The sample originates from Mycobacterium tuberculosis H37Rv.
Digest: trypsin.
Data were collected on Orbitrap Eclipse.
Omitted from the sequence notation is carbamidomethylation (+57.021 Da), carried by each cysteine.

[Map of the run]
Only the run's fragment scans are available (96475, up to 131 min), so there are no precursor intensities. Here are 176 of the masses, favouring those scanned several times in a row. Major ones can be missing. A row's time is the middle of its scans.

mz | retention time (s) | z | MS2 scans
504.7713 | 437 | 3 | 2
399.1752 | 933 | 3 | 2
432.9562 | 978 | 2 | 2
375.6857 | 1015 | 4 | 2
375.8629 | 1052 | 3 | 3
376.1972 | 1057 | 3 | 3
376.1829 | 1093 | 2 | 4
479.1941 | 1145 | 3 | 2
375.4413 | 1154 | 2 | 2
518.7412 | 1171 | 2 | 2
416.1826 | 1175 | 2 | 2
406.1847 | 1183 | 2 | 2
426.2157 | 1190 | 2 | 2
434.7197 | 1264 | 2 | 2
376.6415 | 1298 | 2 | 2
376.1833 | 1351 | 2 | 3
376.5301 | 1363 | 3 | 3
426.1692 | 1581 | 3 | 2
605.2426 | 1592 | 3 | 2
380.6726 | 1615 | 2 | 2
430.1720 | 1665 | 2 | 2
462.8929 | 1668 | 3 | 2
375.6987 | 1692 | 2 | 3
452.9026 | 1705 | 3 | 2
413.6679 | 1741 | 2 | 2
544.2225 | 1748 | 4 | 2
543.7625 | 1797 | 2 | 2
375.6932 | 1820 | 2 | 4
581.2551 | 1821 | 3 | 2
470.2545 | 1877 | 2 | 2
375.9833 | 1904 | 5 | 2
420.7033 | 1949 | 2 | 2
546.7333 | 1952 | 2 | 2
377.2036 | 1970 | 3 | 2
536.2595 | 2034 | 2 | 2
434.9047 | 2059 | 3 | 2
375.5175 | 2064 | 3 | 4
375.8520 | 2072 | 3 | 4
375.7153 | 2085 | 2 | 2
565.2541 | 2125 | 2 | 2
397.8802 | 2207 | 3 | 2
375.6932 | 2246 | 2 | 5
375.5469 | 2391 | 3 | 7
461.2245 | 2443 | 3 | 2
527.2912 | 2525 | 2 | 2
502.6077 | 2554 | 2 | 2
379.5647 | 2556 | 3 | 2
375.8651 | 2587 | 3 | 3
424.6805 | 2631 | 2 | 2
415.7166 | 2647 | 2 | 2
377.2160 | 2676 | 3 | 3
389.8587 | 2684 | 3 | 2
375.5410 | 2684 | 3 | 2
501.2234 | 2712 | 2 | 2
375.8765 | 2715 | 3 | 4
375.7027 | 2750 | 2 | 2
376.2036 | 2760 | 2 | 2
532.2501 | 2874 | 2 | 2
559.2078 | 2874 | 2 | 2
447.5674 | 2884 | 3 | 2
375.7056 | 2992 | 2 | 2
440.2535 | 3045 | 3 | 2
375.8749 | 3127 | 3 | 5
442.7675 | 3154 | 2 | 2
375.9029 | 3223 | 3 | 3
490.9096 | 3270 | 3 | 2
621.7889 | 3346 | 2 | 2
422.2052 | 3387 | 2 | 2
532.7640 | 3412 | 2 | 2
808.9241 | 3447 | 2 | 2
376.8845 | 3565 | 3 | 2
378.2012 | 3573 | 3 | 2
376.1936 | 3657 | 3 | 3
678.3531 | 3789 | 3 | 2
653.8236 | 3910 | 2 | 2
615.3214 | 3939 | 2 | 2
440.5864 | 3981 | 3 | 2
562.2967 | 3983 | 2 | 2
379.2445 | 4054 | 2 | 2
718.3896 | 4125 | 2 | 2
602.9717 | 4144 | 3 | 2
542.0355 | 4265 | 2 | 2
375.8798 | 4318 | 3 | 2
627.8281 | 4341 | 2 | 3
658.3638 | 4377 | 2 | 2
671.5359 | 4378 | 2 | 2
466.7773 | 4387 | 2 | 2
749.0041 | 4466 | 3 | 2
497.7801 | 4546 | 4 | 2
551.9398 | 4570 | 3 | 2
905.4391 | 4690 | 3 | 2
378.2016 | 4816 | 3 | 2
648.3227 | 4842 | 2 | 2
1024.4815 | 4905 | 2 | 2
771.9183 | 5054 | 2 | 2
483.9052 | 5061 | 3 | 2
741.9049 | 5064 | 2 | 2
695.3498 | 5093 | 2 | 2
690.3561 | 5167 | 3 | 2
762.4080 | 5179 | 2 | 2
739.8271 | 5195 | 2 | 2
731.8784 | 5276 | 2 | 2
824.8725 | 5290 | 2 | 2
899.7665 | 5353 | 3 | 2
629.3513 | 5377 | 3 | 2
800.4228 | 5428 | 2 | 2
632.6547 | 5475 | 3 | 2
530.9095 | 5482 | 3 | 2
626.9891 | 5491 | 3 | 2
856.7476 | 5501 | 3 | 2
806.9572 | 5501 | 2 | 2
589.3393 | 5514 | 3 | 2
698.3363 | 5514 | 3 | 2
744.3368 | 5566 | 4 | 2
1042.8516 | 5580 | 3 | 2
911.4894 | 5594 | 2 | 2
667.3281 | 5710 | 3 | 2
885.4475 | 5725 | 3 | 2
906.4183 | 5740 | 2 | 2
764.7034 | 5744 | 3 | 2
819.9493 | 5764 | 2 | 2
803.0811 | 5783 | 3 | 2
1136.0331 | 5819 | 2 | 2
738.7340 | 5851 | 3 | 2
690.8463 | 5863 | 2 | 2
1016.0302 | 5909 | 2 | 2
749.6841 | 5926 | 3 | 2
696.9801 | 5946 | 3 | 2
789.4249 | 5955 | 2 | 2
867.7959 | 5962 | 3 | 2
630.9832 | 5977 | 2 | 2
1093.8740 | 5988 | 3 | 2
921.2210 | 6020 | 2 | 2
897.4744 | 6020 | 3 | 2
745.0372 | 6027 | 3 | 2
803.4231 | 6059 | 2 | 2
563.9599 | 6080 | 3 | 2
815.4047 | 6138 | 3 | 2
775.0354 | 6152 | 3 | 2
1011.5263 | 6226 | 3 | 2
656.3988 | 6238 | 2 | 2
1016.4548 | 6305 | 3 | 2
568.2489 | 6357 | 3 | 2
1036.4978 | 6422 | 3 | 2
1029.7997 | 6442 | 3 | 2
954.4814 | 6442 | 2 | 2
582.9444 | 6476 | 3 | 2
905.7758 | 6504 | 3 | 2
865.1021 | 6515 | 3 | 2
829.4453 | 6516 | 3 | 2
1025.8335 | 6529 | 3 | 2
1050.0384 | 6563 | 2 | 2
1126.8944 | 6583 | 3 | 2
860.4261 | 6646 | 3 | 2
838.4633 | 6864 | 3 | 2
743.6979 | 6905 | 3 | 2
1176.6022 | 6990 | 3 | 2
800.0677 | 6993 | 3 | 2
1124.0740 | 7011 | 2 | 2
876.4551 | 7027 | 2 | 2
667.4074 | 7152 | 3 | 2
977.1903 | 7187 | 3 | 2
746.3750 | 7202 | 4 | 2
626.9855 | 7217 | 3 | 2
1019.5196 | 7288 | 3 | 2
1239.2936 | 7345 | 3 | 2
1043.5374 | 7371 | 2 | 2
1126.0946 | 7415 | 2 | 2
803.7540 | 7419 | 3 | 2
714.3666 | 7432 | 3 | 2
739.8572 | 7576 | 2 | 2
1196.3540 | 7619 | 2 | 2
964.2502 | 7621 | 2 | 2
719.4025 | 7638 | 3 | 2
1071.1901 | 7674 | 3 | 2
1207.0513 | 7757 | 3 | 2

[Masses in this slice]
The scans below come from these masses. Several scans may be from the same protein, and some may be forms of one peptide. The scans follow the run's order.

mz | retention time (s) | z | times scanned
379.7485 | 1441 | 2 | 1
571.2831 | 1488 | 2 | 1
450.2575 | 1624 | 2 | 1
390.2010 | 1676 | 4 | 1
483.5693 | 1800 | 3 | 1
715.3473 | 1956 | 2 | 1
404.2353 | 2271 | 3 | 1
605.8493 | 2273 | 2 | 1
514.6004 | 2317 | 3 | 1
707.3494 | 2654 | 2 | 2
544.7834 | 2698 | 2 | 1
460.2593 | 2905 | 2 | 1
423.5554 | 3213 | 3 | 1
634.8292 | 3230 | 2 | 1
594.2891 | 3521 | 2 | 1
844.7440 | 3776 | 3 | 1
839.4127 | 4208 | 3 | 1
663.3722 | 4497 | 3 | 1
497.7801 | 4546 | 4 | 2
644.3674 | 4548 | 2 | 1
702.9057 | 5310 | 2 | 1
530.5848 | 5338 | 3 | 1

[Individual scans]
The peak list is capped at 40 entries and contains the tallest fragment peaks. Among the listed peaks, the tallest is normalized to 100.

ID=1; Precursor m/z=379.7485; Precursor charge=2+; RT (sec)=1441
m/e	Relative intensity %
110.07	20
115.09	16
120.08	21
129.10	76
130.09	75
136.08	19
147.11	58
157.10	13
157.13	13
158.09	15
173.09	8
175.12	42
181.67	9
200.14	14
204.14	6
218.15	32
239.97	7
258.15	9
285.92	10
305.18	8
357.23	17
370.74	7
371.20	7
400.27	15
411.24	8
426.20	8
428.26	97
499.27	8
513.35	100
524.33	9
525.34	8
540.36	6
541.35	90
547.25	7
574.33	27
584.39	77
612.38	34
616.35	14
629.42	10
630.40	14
Proposed sequence: RTVALAK
Assignment confidence: confident
What each peak is: 129.10: y(1)-H2O, 130.09: y(1)-NH3, 147.11: y(1), 200.14: y(2)-H2O, 218.15: y(2), 258.15: b(2), 357.23: b(3), 370.74: p-H2O 2+, 400.27: a(4), 411.24: b(4)-NH3, 428.26: b(4), 513.35: a(5), 524.33: b(5)-NH3, 541.35: b(5), 584.39: a(6), 612.38: b(6)

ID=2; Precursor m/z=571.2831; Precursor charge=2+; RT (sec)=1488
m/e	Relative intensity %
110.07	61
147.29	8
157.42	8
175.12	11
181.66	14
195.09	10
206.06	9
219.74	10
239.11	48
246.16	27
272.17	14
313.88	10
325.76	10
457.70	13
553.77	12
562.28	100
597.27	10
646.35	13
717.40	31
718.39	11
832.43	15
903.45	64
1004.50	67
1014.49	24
Proposed sequence: HTADATVAEAR
Assignment confidence: confident
What each peak is: 110.07: Imm-H, 175.12: y(1), 239.11: b(2), 246.16: y(2), 562.28: p-H2O 2+, 597.27: b(6), 646.35: y(6), 717.40: y(7), 832.43: y(8), 903.45: y(9), 1004.50: y(10)

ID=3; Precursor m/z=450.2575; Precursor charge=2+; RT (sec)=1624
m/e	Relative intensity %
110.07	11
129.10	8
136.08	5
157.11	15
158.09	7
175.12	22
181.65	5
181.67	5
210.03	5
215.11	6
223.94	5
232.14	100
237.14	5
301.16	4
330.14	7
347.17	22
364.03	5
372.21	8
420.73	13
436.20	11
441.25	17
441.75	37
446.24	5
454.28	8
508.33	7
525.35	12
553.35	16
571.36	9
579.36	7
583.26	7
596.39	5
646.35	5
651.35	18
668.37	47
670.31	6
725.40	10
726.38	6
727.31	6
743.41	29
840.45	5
Proposed sequence: RPVSLDGR
Assignment confidence: confident
What each peak is: 157.11: y(1)-H2O, 158.09: y(1)-NH3, 175.12: y(1), 215.11: y(2)-NH3, 232.14: y(2), 237.14: b(2)-NH3, 330.14: y(3)-NH3, 347.17: y(3), 372.21: y(7) 2+, 441.25: p-H2O 2+, 441.75: p-NH3 2+, 525.35: a(5), 553.35: b(5), 646.35: y(6), 651.35: b(6)-NH3, 668.37: b(6), 725.40: b(7), 726.38: y(7)-NH3, 743.41: y(7)

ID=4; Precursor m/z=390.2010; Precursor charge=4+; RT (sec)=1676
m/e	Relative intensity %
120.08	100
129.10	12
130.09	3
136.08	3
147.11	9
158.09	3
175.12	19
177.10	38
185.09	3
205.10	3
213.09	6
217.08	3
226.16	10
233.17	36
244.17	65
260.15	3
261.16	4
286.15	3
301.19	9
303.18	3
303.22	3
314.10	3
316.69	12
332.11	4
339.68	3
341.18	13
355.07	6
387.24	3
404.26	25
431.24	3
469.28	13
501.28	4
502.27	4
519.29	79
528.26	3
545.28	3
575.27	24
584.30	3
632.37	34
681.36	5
Proposed sequence: KHSEIM(+15.99)GTINQQR
Assignment confidence: probable
What each peak is: 158.09: y(1)-NH3, 175.12: y(1), 177.10: b(3) 2+, 286.15: y(2)-NH3, 303.18: y(2), 431.24: y(3), 528.26: y(4)-NH3, 545.28: y(4)
Probably mixed in: VPDPAPGK/2 at m/z 390.72, with 147.11: y(1), 301.19: y(3), 469.28: y(5), 584.30: y(6), 681.36: y(7)

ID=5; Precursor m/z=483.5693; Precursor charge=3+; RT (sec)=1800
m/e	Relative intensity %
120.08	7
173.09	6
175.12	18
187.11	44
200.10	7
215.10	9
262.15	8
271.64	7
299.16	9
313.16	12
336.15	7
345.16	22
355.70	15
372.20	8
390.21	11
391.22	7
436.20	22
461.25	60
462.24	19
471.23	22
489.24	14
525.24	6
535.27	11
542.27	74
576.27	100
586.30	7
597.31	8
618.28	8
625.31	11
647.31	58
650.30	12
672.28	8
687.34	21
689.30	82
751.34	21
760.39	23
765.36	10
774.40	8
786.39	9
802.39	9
Proposed sequence: QRADAM(+15.99)LADAQSR
Assignment confidence: confident
What each peak is: 175.12: y(1), 200.10: AQ internal, 262.15: y(2), 271.64: b(5) 2+, 336.15: b(6)-H2O 2+, 345.16: b(6) 2+, 372.20: y(3)-H2O, 390.21: y(3), 461.25: y(4), 471.23: b(4), 525.24: b(5)-NH3, 542.27: b(5), 576.27: y(5), 625.31: b(6)-CH4SO, 647.31: y(6), 672.28: b(6)-NH3, 689.30: b(6), 760.39: y(7), 774.40: a(7), 802.39: b(7)
Probably mixed in: DVTDVGM(+15.99)GR/2 at m/z 483.22, with 215.10: b(2), 436.20: y(4), 535.27: y(5), 650.30: y(6), 751.34: y(7)

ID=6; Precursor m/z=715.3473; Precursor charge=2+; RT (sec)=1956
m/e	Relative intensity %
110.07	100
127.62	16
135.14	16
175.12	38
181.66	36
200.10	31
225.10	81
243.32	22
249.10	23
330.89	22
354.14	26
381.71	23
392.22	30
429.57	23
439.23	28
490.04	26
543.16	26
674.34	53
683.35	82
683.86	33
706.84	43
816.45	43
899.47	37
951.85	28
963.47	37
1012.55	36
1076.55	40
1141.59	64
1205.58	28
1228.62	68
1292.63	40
Proposed sequence: HSEIM(+15.99)GTINQQR
Assignment confidence: confident
What each peak is: 110.07: Imm-H, 175.12: y(1), 225.10: b(2), 354.14: b(3), 683.35: p-CH4SO 2+, 706.84: p-NH3 2+, 816.45: y(7), 899.47: y(8)-CH4SO, 963.47: y(8), 1076.55: y(9), 1141.59: y(10)-CH4SO, 1205.58: y(10), 1228.62: y(11)-CH4SO, 1292.63: y(11)

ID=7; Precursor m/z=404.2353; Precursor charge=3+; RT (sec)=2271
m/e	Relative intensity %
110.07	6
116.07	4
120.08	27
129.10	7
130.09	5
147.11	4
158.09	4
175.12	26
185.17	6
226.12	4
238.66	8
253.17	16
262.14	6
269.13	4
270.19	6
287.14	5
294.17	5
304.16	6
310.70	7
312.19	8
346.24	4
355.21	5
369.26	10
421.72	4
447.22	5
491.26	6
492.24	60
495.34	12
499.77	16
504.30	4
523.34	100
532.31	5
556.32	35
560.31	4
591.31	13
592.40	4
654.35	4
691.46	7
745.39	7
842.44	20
Proposed sequence: VLRPGPVSTER
Assignment confidence: confident
What each peak is: 158.09: y(1)-NH3, 175.12: y(1), 185.17: a(2), 253.17: b(5)-H2O 2+, 270.19: LR internal, 287.14: y(2)-NH3, 304.16: y(2), 310.70: b(6) 2+, 369.26: b(3), 421.72: y(8) 2+, 491.26: y(9)-NH3 2+, 492.24: y(4), 495.34: a(5), 499.77: y(9) 2+, 523.34: b(5), 556.32: y(10) 2+, 591.31: y(5), 745.39: y(7), 842.44: y(8)

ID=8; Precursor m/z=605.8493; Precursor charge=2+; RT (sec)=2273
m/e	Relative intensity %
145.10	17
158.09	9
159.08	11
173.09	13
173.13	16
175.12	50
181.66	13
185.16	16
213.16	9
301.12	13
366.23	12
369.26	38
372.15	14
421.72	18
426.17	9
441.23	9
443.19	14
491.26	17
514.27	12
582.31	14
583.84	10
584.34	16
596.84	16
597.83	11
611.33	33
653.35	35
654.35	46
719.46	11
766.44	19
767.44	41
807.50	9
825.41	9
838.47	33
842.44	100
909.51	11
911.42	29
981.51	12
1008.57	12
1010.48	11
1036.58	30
Same neutral mass as scan 7, at another charge and at about the same time. Shared peaks include that scan's b(3), y(1), y(8) and y(8) 2+.
Proposed sequence: VLRPGPVSTER
Assignment confidence: probable
What each peak is: 158.09: y(1)-NH3, 175.12: y(1), 185.16: a(2), 213.16: b(2), 369.26: b(3), 421.72: y(8) 2+, 491.26: y(9)-NH3 2+, 596.84: p-H2O 2+, 719.46: b(7), 825.41: y(8)-NH3, 842.44: y(8), 981.51: y(9)-NH3, 1036.58: b(10)
Probably mixed in: DANAAIAAAQHR/2 at m/z 604.81, with 301.12: b(3), 372.15: b(4), 443.19: b(5), 582.31: y(5), 653.35: y(6), 766.44: y(7)

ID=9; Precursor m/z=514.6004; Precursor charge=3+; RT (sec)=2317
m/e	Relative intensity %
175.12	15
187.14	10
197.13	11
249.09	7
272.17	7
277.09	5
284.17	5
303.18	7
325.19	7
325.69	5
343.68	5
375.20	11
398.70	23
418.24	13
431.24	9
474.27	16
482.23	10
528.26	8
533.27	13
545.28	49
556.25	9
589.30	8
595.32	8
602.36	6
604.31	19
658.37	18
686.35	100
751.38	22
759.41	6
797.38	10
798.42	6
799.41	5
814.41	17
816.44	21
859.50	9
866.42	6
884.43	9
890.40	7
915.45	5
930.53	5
Against scan 4, the neutral mass is about 16.00 Da lighter. Shared peaks include that scan's y(1), y(2), y(3) and y(4).
Proposed sequence: KHSEIMGTINQQR
Assignment confidence: confident
What each peak is: 175.12: y(1), 303.18: y(2), 431.24: y(3), 482.23: b(4), 528.26: y(4)-NH3, 545.28: y(4), 595.32: b(5), 658.37: y(5), 759.41: y(6), 798.42: y(7)-H2O, 799.41: y(7)-NH3, 816.44: y(7), 866.42: b(8)-H2O, 884.43: b(8)

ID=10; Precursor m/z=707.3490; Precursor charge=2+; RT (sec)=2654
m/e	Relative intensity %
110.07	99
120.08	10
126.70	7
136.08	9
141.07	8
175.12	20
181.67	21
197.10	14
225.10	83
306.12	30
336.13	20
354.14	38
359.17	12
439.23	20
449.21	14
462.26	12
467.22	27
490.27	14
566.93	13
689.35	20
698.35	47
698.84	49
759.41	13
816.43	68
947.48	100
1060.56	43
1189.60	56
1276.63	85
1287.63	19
Against scan 6, this peptide measures about 16.00 Da lighter. The peaks in common include scan 6's b(2), b(3), y(1) and y(7). Shifted by that mass: scan 6's y(8) to 947.48, y(9) to 1060.56, y(10) to 1189.60, y(11) to 1276.63.
Proposed sequence: HSEIMGTINQQR
Assignment confidence: confident
What each peak is: 110.07: Imm-H, 175.12: y(1), 197.10: a(2), 225.10: b(2), 336.13: b(3)-H2O, 354.14: b(3), 439.23: a(4), 449.21: b(4)-H2O, 467.22: b(4), 698.35: p-H2O 2+, 698.84: p-NH3 2+, 759.41: y(6), 816.43: y(7), 947.48: y(8), 1060.56: y(9), 1189.60: y(10), 1276.63: y(11)

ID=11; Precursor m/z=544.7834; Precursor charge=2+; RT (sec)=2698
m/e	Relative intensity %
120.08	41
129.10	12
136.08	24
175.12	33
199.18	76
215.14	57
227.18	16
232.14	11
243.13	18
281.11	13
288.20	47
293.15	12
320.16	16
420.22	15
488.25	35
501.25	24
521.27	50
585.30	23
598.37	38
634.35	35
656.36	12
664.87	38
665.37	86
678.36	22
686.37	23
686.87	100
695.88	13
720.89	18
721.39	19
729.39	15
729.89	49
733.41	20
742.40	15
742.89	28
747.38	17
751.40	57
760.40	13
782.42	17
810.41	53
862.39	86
Proposed sequence: LIEENSDLR
Assignment confidence: confident
What each peak is: 175.12: y(1), 199.18: a(2), 227.18: b(2), 288.20: y(2), 862.39: y(7)

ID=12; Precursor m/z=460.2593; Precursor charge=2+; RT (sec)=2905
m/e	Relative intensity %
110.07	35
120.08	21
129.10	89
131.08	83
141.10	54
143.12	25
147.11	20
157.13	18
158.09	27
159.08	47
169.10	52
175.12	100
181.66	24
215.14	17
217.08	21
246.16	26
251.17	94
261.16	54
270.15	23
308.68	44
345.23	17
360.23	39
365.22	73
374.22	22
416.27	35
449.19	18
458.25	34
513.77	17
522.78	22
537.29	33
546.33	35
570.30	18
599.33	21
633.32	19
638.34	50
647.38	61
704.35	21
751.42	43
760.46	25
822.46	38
Proposed sequence: TAAVPPHAR
Assignment confidence: unlikely
What each peak is: 110.07: Imm-H, 158.09: y(1)-NH3, 175.12: y(1), 246.16: y(2), 374.22: y(7) 2+

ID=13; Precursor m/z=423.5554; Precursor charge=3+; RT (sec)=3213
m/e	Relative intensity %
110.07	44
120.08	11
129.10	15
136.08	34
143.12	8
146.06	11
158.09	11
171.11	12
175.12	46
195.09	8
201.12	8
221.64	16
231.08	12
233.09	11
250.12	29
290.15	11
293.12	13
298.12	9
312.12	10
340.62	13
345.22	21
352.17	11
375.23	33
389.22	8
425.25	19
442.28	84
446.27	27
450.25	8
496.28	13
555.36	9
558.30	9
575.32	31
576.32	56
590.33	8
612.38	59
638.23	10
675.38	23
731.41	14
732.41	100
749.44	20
Proposed sequence: NYGGQHGLPGLR
Assignment confidence: confident
What each peak is: 110.07: Imm-H, 136.08: Imm-Y, 143.12: GL-CO internal, 158.09: y(1)-NH3, 171.11: GL internal, 175.12: y(1), 195.09: HG internal, 221.64: y(4) 2+, 250.12: a(2), 345.22: y(3), 375.23: y(7) 2+, 425.25: y(4)-NH3, 442.28: y(4), 496.28: y(10) 2+, 555.36: y(5), 612.38: y(6), 732.41: y(7)-NH3, 749.44: y(7)

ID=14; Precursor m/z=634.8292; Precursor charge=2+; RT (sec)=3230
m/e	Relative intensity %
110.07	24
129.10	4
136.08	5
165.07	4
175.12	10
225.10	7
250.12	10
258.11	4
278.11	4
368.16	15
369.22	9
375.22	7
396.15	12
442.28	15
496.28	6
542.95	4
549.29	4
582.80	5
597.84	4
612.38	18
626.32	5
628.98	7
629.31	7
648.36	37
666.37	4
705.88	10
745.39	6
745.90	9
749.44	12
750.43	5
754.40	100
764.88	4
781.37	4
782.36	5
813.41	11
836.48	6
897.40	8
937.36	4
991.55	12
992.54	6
Same neutral mass as scan 13, in a different charge state and at about the same time. Recurring here: scan 13's y(1), y(4), y(6), y(7), y(7) 2+ and y(10) 2+.
Proposed sequence: NYGGQHGLPGLR
Assignment confidence: probable
What each peak is: 110.07: Imm-H, 136.08: Imm-Y, 175.12: y(1), 250.12: a(2), 278.11: b(2), 375.22: y(7) 2+, 442.28: y(4), 496.28: y(10) 2+, 612.38: y(6), 626.32: p-NH3 2+, 749.44: y(7), 991.55: y(10)

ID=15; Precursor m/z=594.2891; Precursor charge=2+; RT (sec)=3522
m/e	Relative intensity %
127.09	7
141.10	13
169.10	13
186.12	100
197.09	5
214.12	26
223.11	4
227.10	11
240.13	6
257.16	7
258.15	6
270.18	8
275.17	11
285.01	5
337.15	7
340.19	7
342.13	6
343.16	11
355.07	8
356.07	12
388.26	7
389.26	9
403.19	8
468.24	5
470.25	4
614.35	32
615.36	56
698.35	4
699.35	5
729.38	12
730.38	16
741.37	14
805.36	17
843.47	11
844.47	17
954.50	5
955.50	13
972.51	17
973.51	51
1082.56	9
Proposed sequence: no confident match

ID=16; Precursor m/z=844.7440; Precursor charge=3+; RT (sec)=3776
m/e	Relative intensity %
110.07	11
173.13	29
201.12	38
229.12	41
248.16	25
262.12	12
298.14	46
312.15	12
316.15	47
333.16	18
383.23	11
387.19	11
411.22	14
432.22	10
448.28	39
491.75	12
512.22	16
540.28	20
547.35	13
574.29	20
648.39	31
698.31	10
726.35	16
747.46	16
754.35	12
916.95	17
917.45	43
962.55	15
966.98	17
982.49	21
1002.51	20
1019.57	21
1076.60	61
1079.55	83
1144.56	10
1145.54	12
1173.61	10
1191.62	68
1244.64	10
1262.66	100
Proposed sequence: EVGPM(+15.99)AVSSANISGHPPPVDAEQAR
Assignment confidence: possible
What each peak is: 110.07: Imm-H, 201.12: a(2), 229.12: b(2), 312.15: PVD internal, 491.75: y(9) 2+, 512.22: b(5)-H2O, 540.28: y(10) 2+, 574.29: y(5), 916.95: y(18) 2+, 982.49: y(9), 1079.55: y(10)

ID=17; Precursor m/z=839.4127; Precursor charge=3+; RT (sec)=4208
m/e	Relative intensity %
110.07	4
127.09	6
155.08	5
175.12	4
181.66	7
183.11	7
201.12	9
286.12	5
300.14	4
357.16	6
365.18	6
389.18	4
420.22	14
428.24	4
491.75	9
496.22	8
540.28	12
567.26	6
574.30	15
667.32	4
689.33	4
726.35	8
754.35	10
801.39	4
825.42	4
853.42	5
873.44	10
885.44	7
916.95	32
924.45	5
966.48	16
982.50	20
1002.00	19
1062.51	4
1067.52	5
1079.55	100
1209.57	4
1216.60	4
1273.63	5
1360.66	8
Proposed sequence: EVGPMAVSSANISGHPPPVDAEQAR
Assignment confidence: confident
What each peak is: 110.07: Imm-H, 127.09: GP-CO internal, 155.08: GP internal, 175.12: y(1), 201.12: a(2), 286.12: GPM internal, 300.14: PMA internal, 357.16: GPMA internal, 365.18: b(4)-H2O, 389.18: MAVS internal, 491.75: y(9) 2+, 496.22: b(5)-H2O, 540.28: y(10) 2+, 567.26: b(6)-H2O, 574.30: y(5), 873.44: y(17) 2+, 885.44: y(8), 916.95: y(18) 2+, 966.48: y(19) 2+, 982.50: y(9), 1002.00: y(20) 2+, 1067.52: y(21) 2+, 1079.55: y(10), 1216.60: y(11), 1273.63: y(12), 1360.66: y(13)

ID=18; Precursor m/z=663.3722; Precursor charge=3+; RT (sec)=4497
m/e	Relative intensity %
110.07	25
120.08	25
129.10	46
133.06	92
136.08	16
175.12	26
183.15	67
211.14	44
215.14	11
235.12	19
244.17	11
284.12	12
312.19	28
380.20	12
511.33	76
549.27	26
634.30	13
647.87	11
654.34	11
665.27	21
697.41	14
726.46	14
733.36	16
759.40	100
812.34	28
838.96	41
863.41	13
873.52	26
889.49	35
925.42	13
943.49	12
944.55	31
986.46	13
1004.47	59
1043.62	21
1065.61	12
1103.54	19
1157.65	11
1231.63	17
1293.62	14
Proposed sequence: PLTPADVHNVAFSKPPIGK
Assignment confidence: confident
What each peak is: 110.07: Imm-H, 120.08: Imm-F, 129.10: y(1)-H2O, 183.15: a(2), 211.14: b(2), 215.14: LT internal, 284.12: PAD internal, 312.19: b(3), 511.33: y(5), 647.87: y(12) 2+, 697.41: y(13) 2+, 726.46: y(7), 838.96: y(16) 2+, 873.52: y(8), 889.49: y(17) 2+, 944.55: y(9), 1043.62: y(10)
Probably mixed in: EFVDRLEDVKPLSSAER/3 at m/z 664.01, with 175.12: y(1), 759.40: y(7), 1004.47: b(8), 1103.54: b(9), 1231.63: b(10)

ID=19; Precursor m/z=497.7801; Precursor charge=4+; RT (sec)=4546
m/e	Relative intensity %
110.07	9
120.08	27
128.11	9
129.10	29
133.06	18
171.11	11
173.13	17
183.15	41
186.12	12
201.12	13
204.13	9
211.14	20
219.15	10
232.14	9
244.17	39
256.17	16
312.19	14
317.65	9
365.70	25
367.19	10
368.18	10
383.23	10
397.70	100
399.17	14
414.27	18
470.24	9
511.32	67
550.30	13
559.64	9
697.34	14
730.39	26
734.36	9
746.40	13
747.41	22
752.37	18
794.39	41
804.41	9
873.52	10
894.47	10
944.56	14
The same neutral mass as scan 18, in a different charge state. The peaks in common include scan 18's b(2), b(3), y(5), y(8) and y(9).
Proposed sequence: PLTPADVHNVAFSKPPIGK
Assignment confidence: probable
What each peak is: 110.07: Imm-H, 120.08: Imm-F, 129.10: y(1)-H2O, 183.15: a(2), 186.12: y(2)-H2O, 204.13: y(2), 211.14: b(2), 256.17: y(5) 2+, 312.19: b(3), 383.23: LTPA internal, 414.27: y(4), 511.32: y(5), 559.64: y(16) 3+, 730.39: b(14)-H2O 2+, 746.40: y(14)-NH3 2+, 873.52: y(8), 944.56: y(9)

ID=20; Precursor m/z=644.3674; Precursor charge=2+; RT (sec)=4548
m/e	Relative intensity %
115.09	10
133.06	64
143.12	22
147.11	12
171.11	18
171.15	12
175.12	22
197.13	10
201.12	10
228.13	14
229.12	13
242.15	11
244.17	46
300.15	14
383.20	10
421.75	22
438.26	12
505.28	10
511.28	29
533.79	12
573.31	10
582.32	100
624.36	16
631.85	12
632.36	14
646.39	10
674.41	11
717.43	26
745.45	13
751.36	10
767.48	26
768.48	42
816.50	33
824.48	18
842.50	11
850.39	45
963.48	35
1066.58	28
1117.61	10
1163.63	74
Proposed sequence: VADSVVAATVSLR
Assignment confidence: probable
What each peak is: 143.12: a(2), 171.11: b(2), 175.12: y(1), 646.39: y(6), 717.43: y(7), 816.50: y(8)

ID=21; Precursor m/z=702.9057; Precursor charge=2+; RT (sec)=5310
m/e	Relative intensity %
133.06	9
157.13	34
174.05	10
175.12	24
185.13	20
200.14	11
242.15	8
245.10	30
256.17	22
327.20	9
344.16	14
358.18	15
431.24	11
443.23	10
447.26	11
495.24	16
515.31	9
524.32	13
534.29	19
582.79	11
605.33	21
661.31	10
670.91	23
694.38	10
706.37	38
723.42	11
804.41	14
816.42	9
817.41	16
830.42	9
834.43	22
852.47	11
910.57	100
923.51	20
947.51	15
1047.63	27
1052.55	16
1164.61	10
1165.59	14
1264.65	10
Proposed sequence: M(+15.99)PLHPVAIELLR
Assignment confidence: probable
What each peak is: 175.12: y(1), 245.10: b(2), 358.18: b(3), 431.24: b(4)-CH4SO, 495.24: b(4), 515.31: y(9)-H2O 2+, 524.32: y(9) 2+, 670.91: p-CH4SO 2+, 910.57: y(8), 1047.63: y(9)

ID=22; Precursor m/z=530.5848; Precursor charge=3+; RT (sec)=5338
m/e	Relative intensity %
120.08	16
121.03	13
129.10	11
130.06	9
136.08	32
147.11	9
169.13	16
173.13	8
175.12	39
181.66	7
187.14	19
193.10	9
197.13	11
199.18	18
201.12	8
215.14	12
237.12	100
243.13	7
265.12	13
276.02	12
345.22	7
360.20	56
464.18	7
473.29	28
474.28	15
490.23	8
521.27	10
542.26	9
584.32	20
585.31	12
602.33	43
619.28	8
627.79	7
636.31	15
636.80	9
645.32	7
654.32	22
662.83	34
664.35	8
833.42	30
Proposed sequence: TYLESQLEELGQR, carrying an aluminium ion in place of three protons (+23.958 Da) at an undetermined site
Assignment confidence: probable
What each peak is: 136.08: Imm-Y, 175.12: y(1), 215.14: LE-CO internal, 237.12: a(2), 243.13: LE internal, 265.12: b(2), 360.20: y(3), 473.29: y(4), 490.23: y(8)-NH3 2+, 542.26: y(9) 2+, 584.32: y(5)-H2O, 585.31: y(5)-NH3, 602.33: y(5), 654.32: y(11)-H2O 2+

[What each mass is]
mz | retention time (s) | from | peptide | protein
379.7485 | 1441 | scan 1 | RTVALAK | Rv3722c
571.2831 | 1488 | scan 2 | HTADATVAEAR | wag31
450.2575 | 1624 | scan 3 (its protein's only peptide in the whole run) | RPVSLDGR | Rv2227 (rests on one peptide)
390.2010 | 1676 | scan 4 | KHSEIM(+15.99)GTINQQR | wag31
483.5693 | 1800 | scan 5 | QRADAM(+15.99)LADAQSR | wag31
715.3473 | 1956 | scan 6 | HSEIM(+15.99)GTINQQR | wag31
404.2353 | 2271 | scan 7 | VLRPGPVSTER | Rv1301
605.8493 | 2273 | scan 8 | VLRPGPVSTER | Rv1301
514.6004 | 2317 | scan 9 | KHSEIMGTINQQR | wag31
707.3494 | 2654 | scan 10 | HSEIMGTINQQR | wag31
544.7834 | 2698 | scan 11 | LIEENSDLR | wag31
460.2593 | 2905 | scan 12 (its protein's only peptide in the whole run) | TAAVPPHAR (only a guess) | Probable conserved membrane protein (O53975), if the peptide is right (rests on one peptide)
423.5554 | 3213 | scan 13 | NYGGQHGLPGLR | Rv3722c
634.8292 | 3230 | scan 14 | NYGGQHGLPGLR | Rv3722c
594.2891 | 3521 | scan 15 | not assigned | -
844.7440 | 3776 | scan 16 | EVGPM(+15.99)AVSSANISGHPPPVDAEQAR (uncertain) | Rv1301, if the peptide is right
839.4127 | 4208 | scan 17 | EVGPMAVSSANISGHPPPVDAEQAR | Rv1301
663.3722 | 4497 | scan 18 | PLTPADVHNVAFSKPPIGK | wag31
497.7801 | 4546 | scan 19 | PLTPADVHNVAFSKPPIGK | wag31
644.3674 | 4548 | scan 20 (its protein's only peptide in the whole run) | VADSVVAATVSLR | lppR (rests on one peptide)
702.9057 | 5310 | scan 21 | M(+15.99)PLHPVAIELLR | Rv1301
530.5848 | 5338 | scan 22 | TYLESQLEELGQR and an aluminium ion in place of three protons (+23.958 Da), position not fixed by the fragments | wag31

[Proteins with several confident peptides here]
- Scans 1, 13 and 14: 2 peptides of Aspartate aminotransferase (Rv3722c, O69689). These scans cover residues 68-79 and 361-367 of its 435 residues.
- Scans 2, 4, 5, 6, 9, 10, 11, 18, 19 and 22: 7 peptides of Cell wall synthesis protein Wag31 (wag31, P9WMU1). These scans cover residues 2-20, 42-50, 145-168, 190-202 and 225-237 of its 260 residues.
- Scans 7, 8, 17 and 21: 3 peptides of Putative threonylcarbamoyl-AMP synthase (Rv1301, P9WGC9). These scans cover residues 123-159 and 193-203 of its 217 residues. Scan 16 may belong here too.